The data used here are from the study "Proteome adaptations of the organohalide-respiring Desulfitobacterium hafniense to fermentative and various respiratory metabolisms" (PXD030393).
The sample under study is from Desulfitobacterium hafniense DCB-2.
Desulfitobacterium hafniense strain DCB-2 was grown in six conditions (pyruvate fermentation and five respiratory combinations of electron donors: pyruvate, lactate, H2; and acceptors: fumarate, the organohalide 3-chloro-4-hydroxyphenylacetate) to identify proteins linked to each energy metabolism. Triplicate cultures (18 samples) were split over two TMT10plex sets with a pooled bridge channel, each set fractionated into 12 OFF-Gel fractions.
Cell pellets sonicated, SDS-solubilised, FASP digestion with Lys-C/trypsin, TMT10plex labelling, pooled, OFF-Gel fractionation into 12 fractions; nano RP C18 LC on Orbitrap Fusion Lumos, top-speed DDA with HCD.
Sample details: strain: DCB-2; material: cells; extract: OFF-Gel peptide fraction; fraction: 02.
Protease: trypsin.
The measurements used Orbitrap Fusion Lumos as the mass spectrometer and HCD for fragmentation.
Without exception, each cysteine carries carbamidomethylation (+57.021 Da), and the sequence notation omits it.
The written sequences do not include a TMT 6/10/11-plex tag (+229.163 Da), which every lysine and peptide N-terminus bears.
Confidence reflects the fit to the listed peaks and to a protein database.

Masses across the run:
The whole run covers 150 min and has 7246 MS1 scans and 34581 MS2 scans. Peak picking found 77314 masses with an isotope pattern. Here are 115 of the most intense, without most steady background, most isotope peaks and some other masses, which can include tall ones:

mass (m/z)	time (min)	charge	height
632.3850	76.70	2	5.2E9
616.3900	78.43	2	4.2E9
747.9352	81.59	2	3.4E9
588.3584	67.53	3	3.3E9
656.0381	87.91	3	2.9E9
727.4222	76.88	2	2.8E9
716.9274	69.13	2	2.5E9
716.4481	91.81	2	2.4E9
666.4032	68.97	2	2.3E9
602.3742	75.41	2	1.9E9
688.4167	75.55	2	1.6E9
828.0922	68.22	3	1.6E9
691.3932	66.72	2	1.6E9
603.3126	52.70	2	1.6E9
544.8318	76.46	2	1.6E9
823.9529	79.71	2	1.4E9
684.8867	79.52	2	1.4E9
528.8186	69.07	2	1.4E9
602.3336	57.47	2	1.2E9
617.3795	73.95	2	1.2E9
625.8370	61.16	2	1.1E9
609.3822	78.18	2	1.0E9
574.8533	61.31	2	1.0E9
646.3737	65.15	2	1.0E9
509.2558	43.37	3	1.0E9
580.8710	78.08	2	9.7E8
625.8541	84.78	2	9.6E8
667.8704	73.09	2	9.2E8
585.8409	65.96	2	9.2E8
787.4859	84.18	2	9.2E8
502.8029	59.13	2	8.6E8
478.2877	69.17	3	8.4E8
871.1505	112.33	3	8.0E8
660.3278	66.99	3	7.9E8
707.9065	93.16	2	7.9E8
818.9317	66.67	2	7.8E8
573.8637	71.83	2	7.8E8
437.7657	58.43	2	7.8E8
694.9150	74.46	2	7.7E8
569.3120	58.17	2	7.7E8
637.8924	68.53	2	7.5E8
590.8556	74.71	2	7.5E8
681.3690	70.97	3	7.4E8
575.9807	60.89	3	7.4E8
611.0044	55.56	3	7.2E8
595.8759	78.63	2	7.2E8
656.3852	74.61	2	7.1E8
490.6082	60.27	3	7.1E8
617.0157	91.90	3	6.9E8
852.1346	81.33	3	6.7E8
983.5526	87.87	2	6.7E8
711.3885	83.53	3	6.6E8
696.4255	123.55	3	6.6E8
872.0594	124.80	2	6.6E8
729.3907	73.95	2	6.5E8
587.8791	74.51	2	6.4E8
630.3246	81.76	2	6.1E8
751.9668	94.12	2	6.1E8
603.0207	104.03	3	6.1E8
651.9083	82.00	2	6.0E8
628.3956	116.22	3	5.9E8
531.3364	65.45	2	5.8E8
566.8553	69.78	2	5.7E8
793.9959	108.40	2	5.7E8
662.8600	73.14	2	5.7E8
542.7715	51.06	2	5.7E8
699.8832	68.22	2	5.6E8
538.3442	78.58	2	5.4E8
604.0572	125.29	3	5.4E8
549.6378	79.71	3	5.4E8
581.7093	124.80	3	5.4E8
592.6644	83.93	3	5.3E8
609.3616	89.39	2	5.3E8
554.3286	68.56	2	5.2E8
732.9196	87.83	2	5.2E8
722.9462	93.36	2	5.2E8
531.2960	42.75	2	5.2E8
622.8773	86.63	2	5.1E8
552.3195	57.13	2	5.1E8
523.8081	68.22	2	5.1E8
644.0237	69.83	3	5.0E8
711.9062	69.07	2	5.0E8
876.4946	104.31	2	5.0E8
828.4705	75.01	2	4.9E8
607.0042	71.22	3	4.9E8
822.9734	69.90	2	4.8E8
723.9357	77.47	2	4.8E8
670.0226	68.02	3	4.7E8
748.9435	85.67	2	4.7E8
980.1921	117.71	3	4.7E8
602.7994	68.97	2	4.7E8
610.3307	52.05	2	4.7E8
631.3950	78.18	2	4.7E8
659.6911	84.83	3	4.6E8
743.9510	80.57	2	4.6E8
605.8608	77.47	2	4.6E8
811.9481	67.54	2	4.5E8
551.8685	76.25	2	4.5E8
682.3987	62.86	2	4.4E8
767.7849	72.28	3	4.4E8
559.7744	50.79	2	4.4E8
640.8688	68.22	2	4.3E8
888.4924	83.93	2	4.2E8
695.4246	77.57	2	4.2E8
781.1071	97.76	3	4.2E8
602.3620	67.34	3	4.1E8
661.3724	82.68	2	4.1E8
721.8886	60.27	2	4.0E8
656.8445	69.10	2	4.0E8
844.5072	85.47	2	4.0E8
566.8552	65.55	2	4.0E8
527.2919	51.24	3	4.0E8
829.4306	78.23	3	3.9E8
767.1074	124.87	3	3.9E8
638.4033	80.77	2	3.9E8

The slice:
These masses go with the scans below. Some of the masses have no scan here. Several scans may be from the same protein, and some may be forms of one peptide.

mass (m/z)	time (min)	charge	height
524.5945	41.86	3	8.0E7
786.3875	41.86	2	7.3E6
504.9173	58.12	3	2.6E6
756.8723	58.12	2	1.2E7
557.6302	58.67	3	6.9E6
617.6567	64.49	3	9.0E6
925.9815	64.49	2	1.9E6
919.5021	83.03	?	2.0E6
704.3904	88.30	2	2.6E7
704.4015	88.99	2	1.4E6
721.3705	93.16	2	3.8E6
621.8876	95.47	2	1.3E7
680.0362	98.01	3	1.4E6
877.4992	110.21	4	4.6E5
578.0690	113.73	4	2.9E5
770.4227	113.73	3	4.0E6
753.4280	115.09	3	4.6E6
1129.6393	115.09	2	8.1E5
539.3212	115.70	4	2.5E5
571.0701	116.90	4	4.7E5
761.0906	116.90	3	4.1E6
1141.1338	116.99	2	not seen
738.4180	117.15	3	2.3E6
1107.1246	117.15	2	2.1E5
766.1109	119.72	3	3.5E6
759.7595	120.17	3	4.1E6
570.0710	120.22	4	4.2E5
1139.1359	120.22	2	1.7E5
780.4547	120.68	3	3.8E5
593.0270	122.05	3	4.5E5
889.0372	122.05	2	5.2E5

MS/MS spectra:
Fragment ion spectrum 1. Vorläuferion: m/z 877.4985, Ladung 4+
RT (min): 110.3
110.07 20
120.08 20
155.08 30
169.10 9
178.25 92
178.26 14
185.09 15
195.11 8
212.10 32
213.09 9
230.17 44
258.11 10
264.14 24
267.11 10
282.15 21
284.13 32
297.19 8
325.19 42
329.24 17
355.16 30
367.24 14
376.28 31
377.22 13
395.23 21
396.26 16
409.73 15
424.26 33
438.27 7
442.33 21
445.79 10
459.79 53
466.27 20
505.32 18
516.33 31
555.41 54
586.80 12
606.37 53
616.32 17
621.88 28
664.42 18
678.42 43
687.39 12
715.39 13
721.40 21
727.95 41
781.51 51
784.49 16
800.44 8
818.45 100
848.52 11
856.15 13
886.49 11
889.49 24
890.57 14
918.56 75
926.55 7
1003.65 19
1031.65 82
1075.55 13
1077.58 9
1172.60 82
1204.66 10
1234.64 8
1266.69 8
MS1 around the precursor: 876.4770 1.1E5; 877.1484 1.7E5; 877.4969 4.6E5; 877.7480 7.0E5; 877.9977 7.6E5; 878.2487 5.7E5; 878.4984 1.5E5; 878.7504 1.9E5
Matched peaks:
y1+	376.28
y2+	505.32
y3+	606.37
y4+	721.40
y5+	818.45
y5++	409.73
y6+	889.49
y8+	1075.55
y9+	1172.60
y9++	586.80
b1+	329.24
b2+	442.33
b3+	555.41
b5+	781.51
b6+	918.56
b6++	459.79
b7+	1031.65
b7++	516.33
b9++	621.88
b10++	678.42
b11++	727.95
b12++	784.49
b13++	848.52
y5-H2O+	800.44
b15-H2O++	926.55
a6+	890.57
a7+	1003.65
int PG	155.08
int AP	169.10
int SP	185.09
int PP	195.11
int PN	212.10
int PD	213.09
int GEA	258.11
int SPP-H2O	264.14
int EH	267.11
int SPP	282.15
int PGE	284.13
int IPN	325.19
int APGE	355.16
int PPSL	395.23
int PNIV	424.26
int IPNI	438.27
int PPSLA	466.27
imm(H)	110.07
intact tag	230.17
Candidates: {"VLLPEHIPNIVIQSSPPSLAPGEAPDTEK": "almost certain"}

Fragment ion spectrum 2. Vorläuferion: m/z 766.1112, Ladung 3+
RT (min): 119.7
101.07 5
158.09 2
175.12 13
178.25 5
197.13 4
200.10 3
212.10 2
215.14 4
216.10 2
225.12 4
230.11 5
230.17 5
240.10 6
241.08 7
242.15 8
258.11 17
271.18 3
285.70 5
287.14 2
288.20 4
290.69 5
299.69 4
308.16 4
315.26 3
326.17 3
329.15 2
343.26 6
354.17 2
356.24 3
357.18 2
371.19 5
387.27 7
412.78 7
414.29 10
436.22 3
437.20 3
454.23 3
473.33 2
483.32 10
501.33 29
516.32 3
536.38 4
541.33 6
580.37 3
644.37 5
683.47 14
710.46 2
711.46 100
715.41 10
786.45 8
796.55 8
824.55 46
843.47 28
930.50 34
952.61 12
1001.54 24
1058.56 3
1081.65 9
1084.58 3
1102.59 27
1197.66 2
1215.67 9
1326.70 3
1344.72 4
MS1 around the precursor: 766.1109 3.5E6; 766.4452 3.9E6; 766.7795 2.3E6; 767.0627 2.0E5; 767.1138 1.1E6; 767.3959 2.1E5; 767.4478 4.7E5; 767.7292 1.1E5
Matched peaks:
y1+	175.12
y2+	288.20
y3+	387.27
y4+	516.32
y5+	644.37
y6+	715.41
y7+	786.45
y8+	843.47
y9+	930.50
y10+	1001.54
y11+	1102.59
y12+	1215.67
y13+	1344.72
b1+	343.26
b2+	414.29
b3+	501.33
b5+	711.46
b6+	824.55
b7+	952.61
b8+	1081.65
y1-NH3+	158.09
y2-NH3+	271.18
y11-H2O+	1084.58
y12-H2O+	1197.66
y13-H2O+	1326.70
b3-H2O+	483.32
b4-H2O+	580.37
a1+	315.26
a3+	473.33
a5+	683.47
a6+	796.55
int LT-H2O	197.13
int AQ	200.10
int LT	215.14
int ASG	216.10
int QE-CO	230.11
int QE-H2O	240.10
int IQ	242.15
int QE	258.11
int ASGA	287.14
int AQE	329.15
int QEV	357.18
int IQE	371.19
imm(Q)	101.07
intact tag	230.17
Candidates: {"IASPLIQELTASGAAQEVLR": "almost certain"}

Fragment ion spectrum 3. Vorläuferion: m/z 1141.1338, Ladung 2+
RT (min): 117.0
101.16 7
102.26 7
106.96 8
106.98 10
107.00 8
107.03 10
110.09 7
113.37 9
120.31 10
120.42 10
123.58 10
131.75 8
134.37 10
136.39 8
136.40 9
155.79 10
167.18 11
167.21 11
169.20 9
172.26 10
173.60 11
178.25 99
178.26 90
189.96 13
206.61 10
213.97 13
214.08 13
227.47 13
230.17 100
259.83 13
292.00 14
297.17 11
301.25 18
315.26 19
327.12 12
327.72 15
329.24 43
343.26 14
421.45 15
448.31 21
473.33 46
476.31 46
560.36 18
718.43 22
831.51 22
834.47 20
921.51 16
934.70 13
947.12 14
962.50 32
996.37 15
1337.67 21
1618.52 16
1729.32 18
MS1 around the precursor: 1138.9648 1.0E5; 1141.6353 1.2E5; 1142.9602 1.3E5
Matched peaks:
y2+	473.33
y3+	560.36
y5+	718.43
y6+	831.51
b1+	329.24
b2+	476.31
b5+	834.47
b6+	921.51
b10+	1337.67
a1+	301.25
a2+	448.31
intact tag	230.17
Candidates: {"VFPAW[Trp->Kynurenin]SSAEEILASSPK": "highly likely"}

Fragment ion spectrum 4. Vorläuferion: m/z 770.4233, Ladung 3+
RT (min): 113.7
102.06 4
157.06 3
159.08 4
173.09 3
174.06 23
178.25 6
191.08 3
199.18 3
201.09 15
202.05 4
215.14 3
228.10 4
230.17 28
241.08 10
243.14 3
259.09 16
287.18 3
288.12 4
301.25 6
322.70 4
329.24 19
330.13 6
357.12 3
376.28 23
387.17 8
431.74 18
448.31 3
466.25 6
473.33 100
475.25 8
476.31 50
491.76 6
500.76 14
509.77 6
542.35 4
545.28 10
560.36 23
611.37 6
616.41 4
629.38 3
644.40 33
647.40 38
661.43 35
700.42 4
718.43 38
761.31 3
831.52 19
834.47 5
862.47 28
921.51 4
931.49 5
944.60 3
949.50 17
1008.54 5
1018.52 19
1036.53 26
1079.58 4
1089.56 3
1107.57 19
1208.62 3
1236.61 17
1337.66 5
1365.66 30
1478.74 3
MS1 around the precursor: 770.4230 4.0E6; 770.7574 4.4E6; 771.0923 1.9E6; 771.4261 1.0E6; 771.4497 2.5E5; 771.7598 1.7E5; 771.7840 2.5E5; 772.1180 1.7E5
Relative to scan 3, this peptide measures about 28.00 Da heavier. Shared peaks include that scan's b1+, b2+, y2+, y3+, y5+ and y6+. Moved by the same mass: scan 3's b5+ to 862.47, b6+ to 949.50, b10+ to 1365.66.
Matched peaks:
y1+	376.28
y2+	473.33
y3+	560.36
y4+	647.40
y5+	718.43
y6+	831.52
y7+	944.60
b1+	329.24
b2+	476.31
b4+	644.40
b5+	862.47
b6+	949.50
b7+	1036.53
b8+	1107.57
b9+	1236.61
b10+	1365.66
b11+	1478.74
y3-H2O+	542.35
y4-H2O+	629.38
y5-H2O+	700.42
b6-H2O+	931.49
b7-H2O+	1018.52
b8-H2O+	1089.56
a1+	301.25
a2+	448.31
a4+	616.41
a5+	834.47
a6+	921.51
a7+	1008.54
a8+	1079.58
a9+	1208.62
a10+	1337.66
int SA	159.08
int AE-CO	173.09
int AE	201.09
int EI-CO	215.14
int EE-H2O	241.08
int EI	243.14
int EE	259.09
int SAE	288.12
int AEE	330.13
int PAW[Dioxidation]	387.17
imm(E)	102.06
intact tag	230.17
Candidates: {"VFPAW[Dioxidation]SSAEEILASSPK": "highly likely"}

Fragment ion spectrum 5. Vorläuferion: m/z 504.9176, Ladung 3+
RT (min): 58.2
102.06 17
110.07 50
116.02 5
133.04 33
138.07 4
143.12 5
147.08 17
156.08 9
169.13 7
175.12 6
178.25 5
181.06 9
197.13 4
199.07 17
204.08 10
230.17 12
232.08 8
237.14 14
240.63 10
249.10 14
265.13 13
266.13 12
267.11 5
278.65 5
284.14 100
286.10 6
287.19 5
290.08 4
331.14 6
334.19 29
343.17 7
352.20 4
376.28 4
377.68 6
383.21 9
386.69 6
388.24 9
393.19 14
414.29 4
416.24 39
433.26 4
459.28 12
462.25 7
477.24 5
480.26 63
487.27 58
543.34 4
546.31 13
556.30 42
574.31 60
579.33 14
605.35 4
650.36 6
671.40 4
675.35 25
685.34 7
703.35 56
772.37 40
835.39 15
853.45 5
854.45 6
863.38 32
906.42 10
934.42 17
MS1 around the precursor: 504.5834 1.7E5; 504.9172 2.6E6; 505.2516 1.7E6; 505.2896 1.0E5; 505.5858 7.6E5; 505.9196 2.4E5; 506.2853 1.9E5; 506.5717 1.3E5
Matched peaks:
y1+	147.08
y2+	284.14
y3+	383.21
y4+	480.26
y4++	240.63
y5+	579.33
y6+	650.36
b1+	287.19
b2+	416.24
b3+	487.27
b4+	574.31
b5+	703.35
b6+	863.38
b7+	934.42
y2-H2O+	266.13
y2-NH3+	267.11
y4-H2O+	462.25
b4-H2O+	556.30
b5-H2O+	685.34
a2+	388.24
a3+	459.28
a4+	546.31
a5+	675.35
a6+	835.39
a7+	906.42
int VP-CO	169.13
int VP	197.13
int CA-CO	204.08
int CA	232.08
int VH	237.14
int EC	290.08
int CAV	331.14
int PVH	334.19
int VPVH	433.26
imm(E)	102.06
imm(H)	110.07
imm(C(cam))	133.04
intact tag	230.17
Candidates: {"GEASECAVPVHQ": "almost certain"}

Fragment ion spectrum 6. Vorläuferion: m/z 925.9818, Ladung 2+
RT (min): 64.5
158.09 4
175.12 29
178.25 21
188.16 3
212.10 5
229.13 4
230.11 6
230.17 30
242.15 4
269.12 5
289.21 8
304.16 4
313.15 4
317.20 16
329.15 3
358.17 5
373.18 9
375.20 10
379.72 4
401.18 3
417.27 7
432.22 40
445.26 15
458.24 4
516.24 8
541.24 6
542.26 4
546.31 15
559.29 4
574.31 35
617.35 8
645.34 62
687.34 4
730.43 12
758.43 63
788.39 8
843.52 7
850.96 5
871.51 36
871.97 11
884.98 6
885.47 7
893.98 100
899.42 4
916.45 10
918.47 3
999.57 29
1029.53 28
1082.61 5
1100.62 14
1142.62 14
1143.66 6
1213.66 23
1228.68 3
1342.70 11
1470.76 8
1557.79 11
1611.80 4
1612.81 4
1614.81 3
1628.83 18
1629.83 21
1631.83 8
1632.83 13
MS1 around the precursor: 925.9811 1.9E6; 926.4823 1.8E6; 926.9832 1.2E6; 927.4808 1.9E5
Matched peaks:
y1+	175.12
y2+	304.16
y3+	375.20
b1+	317.20
b2+	445.26
b3+	574.31
b4+	645.34
b5+	758.43
b6+	871.51
b7+	999.57
b8+	1100.62
b9+	1228.68
y1-NH3+	158.09
y3-NH3+	358.17
y4-CH4SO+	458.24
y5-CH4SO+	559.29
y6-CH4SO+	687.34
y7-CH4SO+	788.39
y8-CH4SO+	916.45
y9-CH4SO+	1029.53
y10-CH4SO+	1142.62
y11-CH4SO+	1213.66
y12-CH4SO+	1342.70
y13-CH4SO+	1470.76
b8-H2O+	1082.61
a1+	289.21
a2+	417.27
a3+	546.31
a4+	617.35
a5+	730.43
a6+	843.52
parent-CH4SO++	893.98
int QT-H2O	212.10
int QT	230.11
int IQ	242.15
int QEA	329.15
intact tag	230.17
Candidates: {"SQEAIIQTQTM[Oxidation]AER": "almost certain"}

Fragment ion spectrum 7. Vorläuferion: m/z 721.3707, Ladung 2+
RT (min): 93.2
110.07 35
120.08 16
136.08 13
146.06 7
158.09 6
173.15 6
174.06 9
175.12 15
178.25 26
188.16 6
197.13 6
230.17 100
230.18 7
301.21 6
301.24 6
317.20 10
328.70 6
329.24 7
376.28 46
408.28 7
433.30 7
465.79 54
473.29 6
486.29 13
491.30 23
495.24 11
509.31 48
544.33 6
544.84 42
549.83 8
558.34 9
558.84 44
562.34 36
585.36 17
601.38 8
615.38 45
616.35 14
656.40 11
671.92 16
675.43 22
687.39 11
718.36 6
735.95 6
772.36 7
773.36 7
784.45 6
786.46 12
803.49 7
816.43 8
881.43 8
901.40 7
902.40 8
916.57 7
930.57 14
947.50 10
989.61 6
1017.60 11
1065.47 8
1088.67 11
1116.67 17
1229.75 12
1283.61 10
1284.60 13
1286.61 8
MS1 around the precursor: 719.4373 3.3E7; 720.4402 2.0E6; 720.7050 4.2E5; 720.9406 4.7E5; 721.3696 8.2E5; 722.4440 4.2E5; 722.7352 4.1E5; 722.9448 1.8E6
Matched peaks:
y1+	175.12
b1+	317.20
b6+	881.43
y1-NH3+	158.09
imm(F)	120.08
intact tag	230.17
Candidates: {"SLGCFSGLSER": "less likely"}

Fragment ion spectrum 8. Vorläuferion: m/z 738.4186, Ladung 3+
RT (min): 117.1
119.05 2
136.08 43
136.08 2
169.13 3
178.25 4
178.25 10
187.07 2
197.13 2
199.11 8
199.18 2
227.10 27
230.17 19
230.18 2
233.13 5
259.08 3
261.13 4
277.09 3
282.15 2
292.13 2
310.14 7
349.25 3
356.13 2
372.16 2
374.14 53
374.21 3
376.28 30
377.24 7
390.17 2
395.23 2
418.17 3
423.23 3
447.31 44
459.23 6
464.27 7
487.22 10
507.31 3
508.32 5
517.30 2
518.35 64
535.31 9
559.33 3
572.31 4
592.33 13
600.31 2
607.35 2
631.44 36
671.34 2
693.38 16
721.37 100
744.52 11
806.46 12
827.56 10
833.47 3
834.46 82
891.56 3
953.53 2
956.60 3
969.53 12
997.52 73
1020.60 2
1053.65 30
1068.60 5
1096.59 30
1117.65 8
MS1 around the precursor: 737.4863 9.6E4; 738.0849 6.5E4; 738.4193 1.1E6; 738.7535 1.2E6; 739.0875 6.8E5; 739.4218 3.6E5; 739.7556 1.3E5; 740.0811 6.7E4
Matched peaks:
y1+	376.28
y2+	447.31
y3+	518.35
y4+	631.44
y5+	744.52
y6+	891.56
y7+	1020.60
y8+	1117.65
y8++	559.33
b1+	377.24
b2+	464.27
b3+	535.31
b4+	592.33
b5+	721.37
b6+	834.46
b7+	997.52
b8+	1096.59
y6-CH4SO+	827.56
y7-CH4SO+	956.60
y8-CH4SO+	1053.65
b3-H2O+	517.30
a1+	349.25
a3+	507.31
a5+	693.38
a6+	806.46
a7+	969.53
a8+	1068.60
int VP-CO	169.13
int GE	187.07
int VP	197.13
int PE-CO	199.11
int PE	227.10
int M[Oxidation]L-CO	233.13
int EM[Oxidation]-H2O	259.08
int M[Oxidation]L	261.13
int EM[Oxidation]	277.09
int PEM[Oxidation]-H2O	356.13
int EM[Oxidation]L-H2O	372.16
int PEM[Oxidation]	374.14
int M[Oxidation]LL	374.21
int EM[Oxidation]L	390.17
int PEM[Oxidation]L	487.22
int PEM[Oxidation]LL	600.31
int PEM[Oxidation]LLA	671.34
imm(Y)	136.08
intact tag	230.17
Candidates: {"FSAGEIYVPEM[Oxidation]LLAAK": "almost certain"}

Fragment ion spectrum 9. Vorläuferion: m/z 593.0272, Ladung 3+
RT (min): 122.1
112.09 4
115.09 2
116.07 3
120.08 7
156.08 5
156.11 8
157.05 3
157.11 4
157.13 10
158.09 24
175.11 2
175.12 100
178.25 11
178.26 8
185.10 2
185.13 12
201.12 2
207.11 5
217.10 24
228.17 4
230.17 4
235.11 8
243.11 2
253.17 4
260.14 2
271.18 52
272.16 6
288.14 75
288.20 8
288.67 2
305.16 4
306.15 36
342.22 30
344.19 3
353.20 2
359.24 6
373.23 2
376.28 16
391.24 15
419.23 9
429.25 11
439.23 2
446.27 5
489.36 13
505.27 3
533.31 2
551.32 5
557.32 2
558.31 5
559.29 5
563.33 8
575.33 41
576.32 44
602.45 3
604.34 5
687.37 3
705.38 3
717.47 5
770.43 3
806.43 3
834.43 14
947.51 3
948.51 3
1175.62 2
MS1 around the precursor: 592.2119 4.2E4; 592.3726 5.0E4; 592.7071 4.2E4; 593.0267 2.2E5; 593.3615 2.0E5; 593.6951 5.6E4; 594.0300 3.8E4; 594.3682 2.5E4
Matched peaks:
y1+	376.28
y2+	489.36
y3+	602.45
y4+	717.47
y4++	359.24
b3+	505.27
b4+	604.34
b5+	705.38
b6+	834.43
b7+	947.51
b9+	1175.62
b5-H2O+	687.37
b6-CH4SO+	770.43
a6+	806.43
intact tag	230.17
b7+ 13C	948.51
Candidates: {"AM[Oxidation]GVTELLDILK": "highly likely"}

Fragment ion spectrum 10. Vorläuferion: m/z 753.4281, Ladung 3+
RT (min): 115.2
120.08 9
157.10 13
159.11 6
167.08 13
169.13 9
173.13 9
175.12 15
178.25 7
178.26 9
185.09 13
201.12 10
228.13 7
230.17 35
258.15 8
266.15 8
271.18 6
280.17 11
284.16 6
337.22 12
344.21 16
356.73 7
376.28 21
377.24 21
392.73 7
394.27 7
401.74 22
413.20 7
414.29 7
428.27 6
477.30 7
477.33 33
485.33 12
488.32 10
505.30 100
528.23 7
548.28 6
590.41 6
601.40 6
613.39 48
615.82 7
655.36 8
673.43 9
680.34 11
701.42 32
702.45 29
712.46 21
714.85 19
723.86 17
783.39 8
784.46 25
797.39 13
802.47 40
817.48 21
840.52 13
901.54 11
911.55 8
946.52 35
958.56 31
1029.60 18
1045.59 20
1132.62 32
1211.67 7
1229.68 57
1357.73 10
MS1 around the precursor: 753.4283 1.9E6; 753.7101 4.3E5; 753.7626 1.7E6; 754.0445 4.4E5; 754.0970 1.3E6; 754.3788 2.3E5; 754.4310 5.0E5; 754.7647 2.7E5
Matched peaks:
y1+	175.12
y4+	488.32
y5+	601.40
y6+	702.45
y7+	817.48
y8+	946.52
y9+	1045.59
y10+	1132.62
y11+	1229.68
y13+	1357.73
b1+	377.24
b2+	505.30
b4+	701.42
b5+	802.47
b6+	901.54
b7+	958.56
b8+	1029.60
y2-NH3+	271.18
y11-H2O+	1211.67
b5-H2O+	784.46
a2+	477.30
a4+	673.43
int VG	157.10
int PS-H2O	167.08
int VT-CO	173.13
int PS	185.09
int VT	201.12
int VGA	228.13
int TVG	258.15
int PSV-H2O	266.15
int PSV	284.16
int PSVE	413.20
int PSVED	528.23
imm(F)	120.08
intact tag	230.17
Candidates: {"FQPVTVGAPSVEDTISILR": "almost certain"}

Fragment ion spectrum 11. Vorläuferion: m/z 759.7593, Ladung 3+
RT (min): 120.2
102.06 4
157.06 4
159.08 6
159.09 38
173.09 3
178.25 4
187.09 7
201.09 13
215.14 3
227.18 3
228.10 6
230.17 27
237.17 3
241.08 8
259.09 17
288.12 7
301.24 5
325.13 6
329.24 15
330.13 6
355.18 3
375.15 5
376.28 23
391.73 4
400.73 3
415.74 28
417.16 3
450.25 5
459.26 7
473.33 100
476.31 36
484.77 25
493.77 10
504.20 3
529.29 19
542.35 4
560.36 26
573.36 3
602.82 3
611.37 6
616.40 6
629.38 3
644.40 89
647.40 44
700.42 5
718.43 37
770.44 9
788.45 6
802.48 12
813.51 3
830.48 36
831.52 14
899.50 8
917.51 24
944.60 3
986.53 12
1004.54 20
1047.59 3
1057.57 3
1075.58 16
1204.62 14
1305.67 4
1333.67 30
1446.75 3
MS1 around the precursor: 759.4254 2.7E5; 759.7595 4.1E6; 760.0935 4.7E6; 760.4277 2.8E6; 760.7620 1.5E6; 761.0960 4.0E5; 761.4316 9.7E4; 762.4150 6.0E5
Compared with scan 3, this peptide measures about 4.00 Da lighter. Shared peaks include scan 3's b1+, b2+, y2+, y3+, y5+ and y6+. Shifted by that mass: scan 3's b5+ to 830.48, b6+ to 917.51, b10+ to 1333.67.
Matched peaks:
y1+	376.28
y2+	473.33
y2++	237.17
y3+	560.36
y4+	647.40
y5+	718.43
y6+	831.52
y7+	944.60
b1+	329.24
b2+	476.31
b3+	573.36
b4+	644.40
b5+	830.48
b6+	917.51
b7+	1004.54
b8+	1075.58
b9+	1204.62
b10+	1333.67
b11+	1446.75
y3-H2O+	542.35
y4-H2O+	629.38
y5-H2O+	700.42
y6-H2O+	813.51
b6-H2O+	899.50
b7-H2O+	986.53
b8-H2O+	1057.57
a1+	301.24
a4+	616.40
a5+	802.48
a8+	1047.59
a10+	1305.67
int SA	159.08
int AE-CO	173.09
int AE	201.09
int IL	227.18
int EE-H2O	241.08
int EE	259.09
int SAE	288.12
int AEE	330.13
int PAW	355.18
int SSAE	375.15
int SAEE	417.16
imm(E)	102.06
imm(W)	159.09
intact tag	230.17
Candidates: {"VFPAWSSAEEILASSPK": "almost certain"}

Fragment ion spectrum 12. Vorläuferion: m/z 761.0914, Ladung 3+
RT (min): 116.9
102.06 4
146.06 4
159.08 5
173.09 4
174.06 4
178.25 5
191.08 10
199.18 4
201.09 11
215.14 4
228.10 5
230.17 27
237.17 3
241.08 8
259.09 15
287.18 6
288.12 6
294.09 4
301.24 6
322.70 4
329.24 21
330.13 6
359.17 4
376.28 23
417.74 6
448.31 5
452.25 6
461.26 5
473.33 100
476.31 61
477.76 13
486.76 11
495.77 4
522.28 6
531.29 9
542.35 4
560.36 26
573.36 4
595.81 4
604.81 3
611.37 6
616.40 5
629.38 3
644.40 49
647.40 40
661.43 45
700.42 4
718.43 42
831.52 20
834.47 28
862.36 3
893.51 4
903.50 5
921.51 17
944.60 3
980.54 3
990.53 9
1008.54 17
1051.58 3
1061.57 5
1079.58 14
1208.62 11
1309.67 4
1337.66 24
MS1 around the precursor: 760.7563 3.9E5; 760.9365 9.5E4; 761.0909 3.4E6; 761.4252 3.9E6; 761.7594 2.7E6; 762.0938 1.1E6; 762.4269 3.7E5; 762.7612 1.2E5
Same neutral mass as scan 3, at another charge and at about the same time. The peaks in common include that scan's b2+, b5+, b6+, b10+, y2+, y3+, y5+ and y6+.
Matched peaks:
y1+	376.28
y2+	473.33
y2++	237.17
y3+	560.36
y4+	647.40
y5+	718.43
y6+	831.52
y7+	944.60
b1+	329.24
b2+	476.31
b3+	573.36
b4+	644.40
b5+	834.47
b6+	921.51
b7+	1008.54
b8+	1079.58
b9+	1208.62
b10+	1337.66
y3-H2O+	542.35
y4-H2O+	629.38
y5-H2O+	700.42
b6-H2O+	903.50
b7-H2O+	990.53
b8-H2O+	1061.57
a1+	301.24
a2+	448.31
a4+	616.40
a6+	893.51
a7+	980.54
a8+	1051.58
a10+	1309.67
int SA	159.08
int AE-CO	173.09
int AE	201.09
int EE-H2O	241.08
int EE	259.09
int SAE	288.12
int AEE	330.13
int PAW[Trp->Kynurenin]	359.17
imm(E)	102.06
intact tag	230.17
Candidates: {"VFPAW[Trp->Kynurenin]SSAEEILASSPK": "highly likely"}

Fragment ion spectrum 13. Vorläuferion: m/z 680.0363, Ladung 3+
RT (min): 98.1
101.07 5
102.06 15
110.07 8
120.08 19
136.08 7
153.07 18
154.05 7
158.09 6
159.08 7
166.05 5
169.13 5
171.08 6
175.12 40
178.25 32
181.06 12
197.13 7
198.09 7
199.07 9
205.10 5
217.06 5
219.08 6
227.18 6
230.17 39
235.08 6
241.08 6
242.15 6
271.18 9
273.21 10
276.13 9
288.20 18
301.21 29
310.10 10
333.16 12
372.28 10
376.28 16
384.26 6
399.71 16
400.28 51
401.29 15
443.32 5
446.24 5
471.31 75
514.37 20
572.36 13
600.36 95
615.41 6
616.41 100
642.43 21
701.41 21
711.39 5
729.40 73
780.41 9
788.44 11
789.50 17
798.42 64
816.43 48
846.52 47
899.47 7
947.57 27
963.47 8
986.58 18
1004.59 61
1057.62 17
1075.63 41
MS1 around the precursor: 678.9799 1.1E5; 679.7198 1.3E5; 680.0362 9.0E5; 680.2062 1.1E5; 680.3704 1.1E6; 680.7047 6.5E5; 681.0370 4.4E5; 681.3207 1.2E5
Matched peaks:
y1+	175.12
y2+	288.20
y3+	401.29
y4+	514.37
y5+	642.43
y6+	789.50
y7+	846.52
y8+	947.57
y9+	1004.59
y10+	1075.63
b1+	301.21
b2+	400.28
b3+	471.31
b4+	600.36
b5+	729.40
b6+	816.43
b7+	963.47
y1-NH3+	158.09
y2-NH3+	271.18
y3-NH3+	384.26
y9-H2O+	986.58
y10-H2O+	1057.62
b5-H2O+	711.39
b6-H2O+	798.42
b7-CH4SO+	899.47
a1+	273.21
a2+	372.28
a3+	443.32
a4+	572.36
a5+	701.41
a6+	788.44
int GT	159.08
int GF	205.10
int SM[Oxidation]-H2O	217.06
int M[Oxidation]A	219.08
int II	227.18
int SM[Oxidation]	235.08
int QI	242.15
int FQ	276.13
int GFQ	333.16
int GFQI	446.24
imm(Q)	101.07
imm(E)	102.06
imm(F)	120.08
intact tag	230.17
Candidates: {"AVAEESM[Oxidation]AGTGFQIILR": "almost certain"}

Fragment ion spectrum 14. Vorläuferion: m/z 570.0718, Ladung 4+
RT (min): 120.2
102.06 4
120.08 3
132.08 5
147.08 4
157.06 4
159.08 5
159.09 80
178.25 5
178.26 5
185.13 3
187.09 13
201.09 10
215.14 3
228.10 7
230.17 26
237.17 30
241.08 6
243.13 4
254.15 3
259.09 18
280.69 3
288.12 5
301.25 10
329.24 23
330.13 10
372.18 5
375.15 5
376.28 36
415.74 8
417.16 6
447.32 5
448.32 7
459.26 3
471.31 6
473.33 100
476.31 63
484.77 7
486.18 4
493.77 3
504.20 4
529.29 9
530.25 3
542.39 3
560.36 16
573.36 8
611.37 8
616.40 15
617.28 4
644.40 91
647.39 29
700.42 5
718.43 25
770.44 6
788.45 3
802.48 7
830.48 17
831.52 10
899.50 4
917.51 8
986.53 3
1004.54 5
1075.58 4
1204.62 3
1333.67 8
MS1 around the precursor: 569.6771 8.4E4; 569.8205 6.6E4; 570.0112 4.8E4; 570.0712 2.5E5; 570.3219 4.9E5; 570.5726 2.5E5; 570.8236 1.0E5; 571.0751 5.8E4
The same neutral mass as scan 11, in a different charge state and at about the same time. The peaks in common include scan 11's b10+, y1+, y2+, y2++, y3+, y4+, y5+ and y6+.
Matched peaks:
y1+	376.28
y2+	473.33
y2++	237.17
y3+	560.36
y3++	280.69
y4+	647.39
y5+	718.43
y6+	831.52
b1+	329.24
b2+	476.31
b3+	573.36
b4+	644.40
b5+	830.48
b6+	917.51
b7+	1004.54
b8+	1075.58
b9+	1204.62
b10+	1333.67
y5-H2O+	700.42
b6-H2O+	899.50
b7-H2O+	986.53
a1+	301.25
a2+	448.32
a4+	616.40
a5+	802.48
int SA	159.08
int LA	185.13
int AE	201.09
int EI-CO	215.14
int EE-H2O	241.08
int EI	243.13
int EE	259.09
int SAE	288.12
int AEE	330.13
int EEI	372.18
int SSAE	375.15
int SAEE	417.16
imm(E)	102.06
imm(F)	120.08
imm(W)	159.09
intact tag	230.17
Candidates: {"VFPAWSSAEEILASSPK": "almost certain"}

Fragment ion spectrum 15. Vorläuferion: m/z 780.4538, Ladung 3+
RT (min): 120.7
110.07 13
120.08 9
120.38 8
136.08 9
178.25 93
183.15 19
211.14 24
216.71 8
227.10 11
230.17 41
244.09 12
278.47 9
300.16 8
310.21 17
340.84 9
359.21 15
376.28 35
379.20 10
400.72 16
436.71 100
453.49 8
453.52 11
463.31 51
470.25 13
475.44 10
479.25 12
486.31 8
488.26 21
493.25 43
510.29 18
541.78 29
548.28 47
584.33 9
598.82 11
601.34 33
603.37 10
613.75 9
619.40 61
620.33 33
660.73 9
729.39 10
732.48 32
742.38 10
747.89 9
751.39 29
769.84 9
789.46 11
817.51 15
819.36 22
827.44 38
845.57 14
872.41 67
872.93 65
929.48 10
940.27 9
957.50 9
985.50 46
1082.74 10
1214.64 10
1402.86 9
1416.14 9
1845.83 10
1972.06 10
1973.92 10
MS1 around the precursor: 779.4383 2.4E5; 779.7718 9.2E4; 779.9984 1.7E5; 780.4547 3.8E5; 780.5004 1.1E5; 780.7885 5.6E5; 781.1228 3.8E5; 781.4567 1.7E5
Matched peaks:
y1+	376.28
y2+	463.31
y4+	619.40
y5+	732.48
y6+	845.57
b1+	359.21
b3+	620.33
b4++	379.20
b5+	872.41
b5++	436.71
b6+	985.50
b6++	493.25
b7++	541.78
b11++	747.89
a6+	957.50
int IP-CO	183.15
int IP	211.14
int VAE	300.16
int PLV	310.21
int PLVAE	510.29
imm(H)	110.07
imm(F)	120.08
intact tag	230.17
Candidates: {"EFNHDIPLVAEILGVSK": "almost certain"}

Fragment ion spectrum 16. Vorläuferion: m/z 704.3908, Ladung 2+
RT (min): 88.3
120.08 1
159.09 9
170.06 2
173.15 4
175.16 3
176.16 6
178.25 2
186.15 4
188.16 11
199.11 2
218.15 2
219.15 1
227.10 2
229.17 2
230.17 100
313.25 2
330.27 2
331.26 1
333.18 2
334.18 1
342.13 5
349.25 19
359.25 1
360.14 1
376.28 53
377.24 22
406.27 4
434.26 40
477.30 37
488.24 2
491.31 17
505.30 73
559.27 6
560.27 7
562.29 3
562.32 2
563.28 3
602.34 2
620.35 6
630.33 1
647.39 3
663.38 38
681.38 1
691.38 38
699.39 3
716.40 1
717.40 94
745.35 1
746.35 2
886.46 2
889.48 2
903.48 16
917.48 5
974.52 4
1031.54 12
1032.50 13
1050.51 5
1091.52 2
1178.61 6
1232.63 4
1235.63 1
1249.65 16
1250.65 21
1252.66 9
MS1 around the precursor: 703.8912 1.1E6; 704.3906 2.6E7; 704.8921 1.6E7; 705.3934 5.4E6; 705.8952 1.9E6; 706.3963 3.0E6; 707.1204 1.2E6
Matched peaks:
y1+	376.28
y2+	491.31
y3+	620.35
y4+	717.40
y5+	903.48
y6+	974.52
y7+	1031.54
b1+	377.24
b2+	434.26
b3+	505.30
b4+	691.38
b6+	917.48
b7+	1032.50
y1-NH3+	359.25
y3-H2O+	602.34
y4-H2O+	699.39
y5-NH3+	886.46
a1+	349.25
a2+	406.27
a3+	477.30
a4+	663.38
a6+	889.48
int PE-CO	199.11
int PE	227.10
int PED	342.13
imm(F)	120.08
imm(W)	159.09
intact tag	230.17
Candidates: {"FGAWPEDK": "almost certain"}

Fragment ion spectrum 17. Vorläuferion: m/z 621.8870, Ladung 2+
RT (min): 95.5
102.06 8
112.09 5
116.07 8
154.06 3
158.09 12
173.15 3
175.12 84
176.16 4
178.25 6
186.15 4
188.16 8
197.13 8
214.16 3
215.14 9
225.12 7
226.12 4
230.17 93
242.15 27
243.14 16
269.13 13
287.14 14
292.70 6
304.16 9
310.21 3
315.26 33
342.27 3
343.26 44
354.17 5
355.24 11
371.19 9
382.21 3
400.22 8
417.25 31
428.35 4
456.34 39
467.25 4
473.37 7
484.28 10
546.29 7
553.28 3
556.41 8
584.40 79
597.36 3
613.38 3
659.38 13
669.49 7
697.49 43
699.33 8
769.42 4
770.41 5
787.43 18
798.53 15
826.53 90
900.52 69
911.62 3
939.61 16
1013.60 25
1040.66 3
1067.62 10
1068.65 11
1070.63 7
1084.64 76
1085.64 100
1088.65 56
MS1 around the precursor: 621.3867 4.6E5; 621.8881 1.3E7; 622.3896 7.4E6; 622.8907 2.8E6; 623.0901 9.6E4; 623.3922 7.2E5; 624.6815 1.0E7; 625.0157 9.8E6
Matched peaks:
y1+	175.12
y2+	304.16
y3+	417.25
y4+	546.29
y5+	659.38
y6+	787.43
y7+	900.52
b1+	343.26
b2+	456.34
b3+	584.40
b4+	697.49
b5+	826.53
b6+	939.61
b7+	1068.65
y1-NH3+	158.09
y2-NH3+	287.14
y3-NH3+	400.22
y6-H2O+	769.42
y6-NH3+	770.41
a1+	315.26
a2+	428.35
a3+	556.41
a4+	669.49
a5+	798.53
a6+	911.62
a7+	1040.66
parent-NH3++	613.38
int LQ-CO	214.16
int LE-CO	215.14
int LE-H2O	225.12
int LQ	242.15
int LE	243.14
int LQL	355.24
int QLE	371.19
int LQLE	484.28
imm(E)	102.06
imm(R-NH3)	112.09
intact tag	230.17
Candidates: {"ILQLEIER": "almost certain"}

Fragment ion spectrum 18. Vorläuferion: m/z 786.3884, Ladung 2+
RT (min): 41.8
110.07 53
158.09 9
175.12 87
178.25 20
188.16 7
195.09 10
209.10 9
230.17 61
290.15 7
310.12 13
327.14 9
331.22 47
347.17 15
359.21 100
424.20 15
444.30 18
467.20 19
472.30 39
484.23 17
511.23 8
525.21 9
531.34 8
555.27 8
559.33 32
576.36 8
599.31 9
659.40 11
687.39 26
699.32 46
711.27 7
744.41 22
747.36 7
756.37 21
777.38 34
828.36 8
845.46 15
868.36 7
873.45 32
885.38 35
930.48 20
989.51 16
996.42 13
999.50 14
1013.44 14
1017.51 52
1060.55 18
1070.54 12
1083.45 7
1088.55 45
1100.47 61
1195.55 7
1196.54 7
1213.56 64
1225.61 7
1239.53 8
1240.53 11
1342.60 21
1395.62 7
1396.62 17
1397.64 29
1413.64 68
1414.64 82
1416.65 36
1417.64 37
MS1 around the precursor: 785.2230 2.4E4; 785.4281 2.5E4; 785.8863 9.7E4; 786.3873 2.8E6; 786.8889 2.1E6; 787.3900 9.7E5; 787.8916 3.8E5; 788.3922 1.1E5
Matched peaks:
y1+	175.12
y2+	290.15
y3+	347.17
y4+	484.23
y5+	555.27
y7+	699.32
y8+	828.36
y9+	885.38
y10+	1013.44
y11+	1100.47
y12+	1213.56
b1+	359.21
b2+	472.30
b3+	559.33
b4+	687.39
b5+	744.41
b6+	873.45
b7+	930.48
b8+	1017.51
b9+	1088.55
b10+	1225.61
b12+	1397.64
y1-NH3+	158.09
y4-NH3+	467.20
y9-NH3+	868.36
y10-NH3+	996.42
y11-NH3+	1083.45
y12-H2O+	1195.55
y12-NH3+	1196.54
b8-H2O+	999.50
b9-H2O+	1070.54
a1+	331.22
a2+	444.30
a3+	531.34
a4+	659.40
a6+	845.46
a8+	989.51
a9+	1060.55
parent-H2O++	777.38
int HG	195.09
int AH	209.10
int HGD	310.12
imm(H)	110.07
intact tag	230.17
Candidates: {"ELSQGEGSAHGDR": "almost certain"}

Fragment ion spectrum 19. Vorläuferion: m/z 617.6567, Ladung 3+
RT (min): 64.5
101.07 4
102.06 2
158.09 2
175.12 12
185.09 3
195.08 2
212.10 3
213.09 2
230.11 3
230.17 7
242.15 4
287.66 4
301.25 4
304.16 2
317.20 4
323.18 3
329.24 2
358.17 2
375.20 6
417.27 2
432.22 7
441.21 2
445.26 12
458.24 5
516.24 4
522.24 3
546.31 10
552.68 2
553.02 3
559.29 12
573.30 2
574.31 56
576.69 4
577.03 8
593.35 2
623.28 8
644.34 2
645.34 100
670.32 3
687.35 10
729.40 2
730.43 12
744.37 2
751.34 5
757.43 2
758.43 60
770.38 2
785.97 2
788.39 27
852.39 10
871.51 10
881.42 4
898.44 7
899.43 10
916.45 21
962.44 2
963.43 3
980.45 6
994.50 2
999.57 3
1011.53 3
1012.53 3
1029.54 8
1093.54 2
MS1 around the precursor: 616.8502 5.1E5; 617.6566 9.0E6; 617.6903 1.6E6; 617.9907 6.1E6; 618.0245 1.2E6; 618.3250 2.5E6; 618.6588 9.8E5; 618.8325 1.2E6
Same neutral mass as scan 6, in a different charge state and at about the same time. The peaks in common include that scan's b3+, b4+, b5+, b6+, b7+, y1+, y2+ and y3+.
Matched peaks:
y1+	175.12
y2+	304.16
y3+	375.20
y4+	522.24
y5+	623.28
y6+	751.34
y7+	852.39
y8+	980.45
y9+	1093.54
b1+	317.20
b2+	445.26
b3+	574.31
b4+	645.34
b5+	758.43
b6+	871.51
b7+	999.57
y1-NH3+	158.09
y3-NH3+	358.17
y4-CH4SO+	458.24
y5-CH4SO+	559.29
y6-CH4SO+	687.35
y7-CH4SO+	788.39
y8-CH4SO+	916.45
y8-H2O+	962.44
y8-NH3+	963.43
y9-CH4SO+	1029.54
a2+	417.27
a3+	546.31
a5+	730.43
int QT-H2O	212.10
int QT	230.11
int IQ	242.15
imm(Q)	101.07
imm(E)	102.06
intact tag	230.17
Candidates: {"SQEAIIQTQTM[Oxidation]AER": "almost certain"}

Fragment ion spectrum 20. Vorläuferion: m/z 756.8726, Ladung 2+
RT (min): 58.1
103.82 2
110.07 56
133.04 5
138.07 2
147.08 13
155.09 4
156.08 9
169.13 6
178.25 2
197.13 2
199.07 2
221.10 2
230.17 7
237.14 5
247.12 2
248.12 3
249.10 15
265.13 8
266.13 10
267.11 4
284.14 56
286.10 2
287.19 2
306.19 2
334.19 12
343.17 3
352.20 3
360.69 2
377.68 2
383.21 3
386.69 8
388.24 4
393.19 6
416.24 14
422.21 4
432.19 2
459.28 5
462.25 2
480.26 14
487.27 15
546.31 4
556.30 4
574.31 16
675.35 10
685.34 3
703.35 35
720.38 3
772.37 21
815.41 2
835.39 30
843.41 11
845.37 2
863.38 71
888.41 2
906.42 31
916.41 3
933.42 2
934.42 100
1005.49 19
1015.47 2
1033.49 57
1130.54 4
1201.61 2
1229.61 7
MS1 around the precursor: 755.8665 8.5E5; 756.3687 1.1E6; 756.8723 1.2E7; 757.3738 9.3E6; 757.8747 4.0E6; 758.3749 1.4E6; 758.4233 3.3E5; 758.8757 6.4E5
Same neutral mass as scan 5, in a different charge state and at about the same time. Recurring here: scan 5's b4+, b5+, b6+, b7+, y1+, y2+, y3+ and y4+.
Matched peaks:
y1+	147.08
y2+	284.14
y3+	383.21
y4+	480.26
b1+	287.19
b2+	416.24
b3+	487.27
b4+	574.31
b5+	703.35
b6+	863.38
b7+	934.42
b8+	1033.49
b9+	1130.54
b10+	1229.61
y2-H2O+	266.13
y2-NH3+	267.11
y4-H2O+	462.25
b4-H2O+	556.30
b5-H2O+	685.34
b6-H2O+	845.37
b7-H2O+	916.41
b8-H2O+	1015.47
a2+	388.24
a3+	459.28
a4+	546.31
a5+	675.35
a6+	835.39
a7+	906.42
a8+	1005.49
a10+	1201.61
int VP-CO	169.13
int VP	197.13
int VH	237.14
int PVH	334.19
imm(H)	110.07
imm(C(cam))	133.04
intact tag	230.17
Candidates: {"GEASECAVPVHQ": "almost certain"}

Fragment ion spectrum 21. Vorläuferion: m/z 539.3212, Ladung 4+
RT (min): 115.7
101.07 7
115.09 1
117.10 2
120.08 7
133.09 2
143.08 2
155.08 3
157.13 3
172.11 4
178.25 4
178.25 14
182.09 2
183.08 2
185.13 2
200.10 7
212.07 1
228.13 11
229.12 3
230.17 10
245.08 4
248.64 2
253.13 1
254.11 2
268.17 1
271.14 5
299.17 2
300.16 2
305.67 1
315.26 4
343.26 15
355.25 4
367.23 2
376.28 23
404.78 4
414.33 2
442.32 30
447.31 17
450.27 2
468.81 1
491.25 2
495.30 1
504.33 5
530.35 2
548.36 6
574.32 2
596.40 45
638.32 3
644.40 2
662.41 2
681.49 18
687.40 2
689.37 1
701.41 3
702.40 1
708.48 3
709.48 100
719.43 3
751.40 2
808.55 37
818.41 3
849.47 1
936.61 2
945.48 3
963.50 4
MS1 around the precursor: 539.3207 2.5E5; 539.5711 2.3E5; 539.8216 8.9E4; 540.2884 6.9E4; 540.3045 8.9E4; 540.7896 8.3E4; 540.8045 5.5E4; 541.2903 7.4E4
Matched peaks:
y1+	376.28
y2+	447.31
y3+	548.36
y4+	662.41
y5+	719.43
y7+	963.50
b1+	343.26
b2+	442.32
b4+	596.40
b5+	709.48
b6+	808.55
b7+	936.61
y3-H2O+	530.35
y4-H2O+	644.40
y5-H2O+	701.41
y5-NH3+	702.40
y7-H2O+	945.48
a1+	315.26
a2+	414.33
a5+	681.49
int AA-CO	115.09
int AA	143.08
int PG	155.08
int AL-CO	157.13
int QA-CO	172.11
int AL	185.13
int QA	200.10
int VQ	228.13
int LD	229.12
int DE	245.08
int PGL	268.17
int QAA	271.14
int VQA	299.17
int ALD	300.16
int VPGL	367.23
int PGLVQ	495.30
imm(Q)	101.07
intact tag	230.17
Candidates: {"IVPGLVQAALDEGNTAK": "almost certain"}

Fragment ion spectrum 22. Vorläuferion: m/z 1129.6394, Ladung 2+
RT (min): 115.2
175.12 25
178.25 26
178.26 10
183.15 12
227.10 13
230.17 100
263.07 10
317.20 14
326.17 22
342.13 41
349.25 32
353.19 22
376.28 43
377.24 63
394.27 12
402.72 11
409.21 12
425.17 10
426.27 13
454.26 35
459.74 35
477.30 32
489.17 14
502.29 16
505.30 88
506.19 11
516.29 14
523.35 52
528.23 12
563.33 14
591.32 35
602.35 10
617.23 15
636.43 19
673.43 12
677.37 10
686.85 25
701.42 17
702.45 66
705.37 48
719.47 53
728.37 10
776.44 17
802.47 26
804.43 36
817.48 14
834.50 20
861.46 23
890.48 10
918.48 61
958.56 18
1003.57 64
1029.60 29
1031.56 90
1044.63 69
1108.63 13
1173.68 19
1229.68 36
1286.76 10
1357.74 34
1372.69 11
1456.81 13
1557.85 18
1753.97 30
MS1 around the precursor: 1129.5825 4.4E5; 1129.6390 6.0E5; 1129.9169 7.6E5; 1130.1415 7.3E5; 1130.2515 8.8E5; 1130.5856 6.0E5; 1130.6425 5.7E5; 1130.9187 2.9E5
Same neutral mass as scan 10, at another charge and at about the same time. The peaks in common include scan 10's b5+, b7+, b8+, y1+, y6+, y7+, y11+ and y13+.
Matched peaks:
y1+	175.12
y6+	702.45
y7+	817.48
y11+	1229.68
y13+	1357.74
y14+	1456.81
y15+	1557.85
y17+	1753.97
b1+	377.24
b2+	505.30
b3+	602.35
b4+	701.42
b5+	802.47
b7+	958.56
b8+	1029.60
b9-H2O+	1108.63
a1+	349.25
a2+	477.30
a4+	673.43
int PSVED	528.23
intact tag	230.17
Candidates: {"FQPVTVGAPSVEDTISILR": "almost certain"}

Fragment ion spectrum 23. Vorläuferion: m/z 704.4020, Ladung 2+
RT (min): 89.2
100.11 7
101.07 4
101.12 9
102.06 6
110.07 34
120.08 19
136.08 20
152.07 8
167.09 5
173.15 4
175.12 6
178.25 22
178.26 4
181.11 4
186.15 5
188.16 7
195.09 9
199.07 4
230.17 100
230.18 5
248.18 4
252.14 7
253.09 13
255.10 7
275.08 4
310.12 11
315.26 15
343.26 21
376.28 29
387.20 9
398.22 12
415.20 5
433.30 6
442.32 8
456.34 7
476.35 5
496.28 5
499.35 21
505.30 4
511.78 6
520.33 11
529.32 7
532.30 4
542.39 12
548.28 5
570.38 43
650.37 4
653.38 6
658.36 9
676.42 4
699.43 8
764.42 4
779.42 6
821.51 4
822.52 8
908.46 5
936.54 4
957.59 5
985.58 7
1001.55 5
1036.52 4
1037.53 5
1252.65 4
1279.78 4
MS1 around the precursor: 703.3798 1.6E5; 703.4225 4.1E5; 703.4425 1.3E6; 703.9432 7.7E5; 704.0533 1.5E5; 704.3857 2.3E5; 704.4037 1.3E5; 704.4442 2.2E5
Matched peaks:
y1+	376.28
b1+	343.26
b2+	442.32
b3+	570.38
b4+	699.43
y7-CH4SO+	1001.55
a1+	315.26
a3+	542.39
imm(Q)	101.07
imm(E)	102.06
intact tag	230.17
Candidates: {"IVQEAM[Oxidation]DK": "about even"}

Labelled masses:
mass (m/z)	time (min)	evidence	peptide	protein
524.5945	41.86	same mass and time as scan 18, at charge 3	ELSQGEGSAHGDR	carA
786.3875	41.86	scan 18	ELSQGEGSAHGDR	carA
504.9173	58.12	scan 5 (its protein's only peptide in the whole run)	GEASECAVPVHQ	Molybdenum cofactor synthesis domain protein (B8FNT4) (rests on one peptide)
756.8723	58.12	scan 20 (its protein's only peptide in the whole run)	GEASECAVPVHQ	Molybdenum cofactor synthesis domain protein (B8FNT4) (rests on one peptide)
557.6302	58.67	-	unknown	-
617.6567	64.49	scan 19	SQEAIIQTQTM[Oxidation]AER	clpB
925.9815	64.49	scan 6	SQEAIIQTQTM[Oxidation]AER	clpB
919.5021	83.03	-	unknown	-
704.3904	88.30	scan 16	FGAWPEDK	carA
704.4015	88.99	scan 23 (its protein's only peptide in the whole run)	IVQEAM[Oxidation]DK (uncertain)	ABC transporter (Q24QU2), if the peptide is right (rests on one peptide)
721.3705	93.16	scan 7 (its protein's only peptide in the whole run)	SLGCFSGLSER (only a guess)	Uncharacterized protein (B8FYS5), if the peptide is right (rests on one peptide)
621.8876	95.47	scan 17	ILQLEIER	clpB
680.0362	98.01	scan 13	AVAEESM[Oxidation]AGTGFQIILR	carA
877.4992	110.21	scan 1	VLLPEHIPNIVIQSSPPSLAPGEAPDTEK	Sigma54 specific transcriptional regulator, Fis family (B8FUV2)
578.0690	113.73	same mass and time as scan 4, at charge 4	VFPAW[Dioxidation]SSAEEILASSPK	carA
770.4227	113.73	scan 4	VFPAW[Dioxidation]SSAEEILASSPK	carA
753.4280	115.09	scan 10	FQPVTVGAPSVEDTISILR	clpB
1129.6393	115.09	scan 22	FQPVTVGAPSVEDTISILR	clpB
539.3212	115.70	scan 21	IVPGLVQAALDEGNTAK	Cobalamin B12-binding domain protein (B8FZU3)
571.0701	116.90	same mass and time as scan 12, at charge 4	VFPAW[Trp->Kynurenin]SSAEEILASSPK	carA
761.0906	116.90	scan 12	VFPAW[Trp->Kynurenin]SSAEEILASSPK	carA
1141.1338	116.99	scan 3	VFPAW[Trp->Kynurenin]SSAEEILASSPK	carA
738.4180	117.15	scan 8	FSAGEIYVPEM[Oxidation]LLAAK	Cobalamin B12-binding domain protein (B8FZU3)
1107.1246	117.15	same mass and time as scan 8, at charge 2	FSAGEIYVPEM[Oxidation]LLAAK	Cobalamin B12-binding domain protein (B8FZU3)
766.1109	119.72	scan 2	IASPLIQELTASGAAQEVLR	clpB
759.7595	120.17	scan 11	VFPAWSSAEEILASSPK	carA
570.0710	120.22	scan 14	VFPAWSSAEEILASSPK	carA
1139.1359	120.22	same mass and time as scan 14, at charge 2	VFPAWSSAEEILASSPK	carA
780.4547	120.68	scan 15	EFNHDIPLVAEILGVSK	Sigma54 specific transcriptional regulator, Fis family (B8FUV2)
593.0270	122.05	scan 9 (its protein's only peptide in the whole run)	AM[Oxidation]GVTELLDILK	ABC transporter related (B8FWR1) (rests on one peptide)
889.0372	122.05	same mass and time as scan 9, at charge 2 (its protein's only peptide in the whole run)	AM[Oxidation]GVTELLDILK	ABC transporter related (B8FWR1) (rests on one peptide)

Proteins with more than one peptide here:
- Scans 1 and 15: 2 peptides of Sigma54 specific transcriptional regulator, Fis family (Dhaf_0531, B8FUV2). These scans cover residues 621-649 and 670-686 of its 699 residues.
- Scans 2, 6, 10, 17, 19 and 22: 4 peptides of Chaperone protein ClpB (clpB, B8FXB9). These scans cover residues 12-25, 335-353, 421-428 and 723-742 of its 864 residues.
- Scans 3, 4, 11, 12, 13, 14, 16 and 18: 4 peptides of Carbamoyl phosphate synthase small chain (carA, B8FT11). These scans cover residues 17-24, 87-99, 205-221 and 301-317 of its 367 residues.
- Scans 8 and 21: 2 peptides of Cobalamin B12-binding domain protein (Dhaf_1107, B8FZU3). These scans cover residues 18-34 and 51-66 of its 210 residues.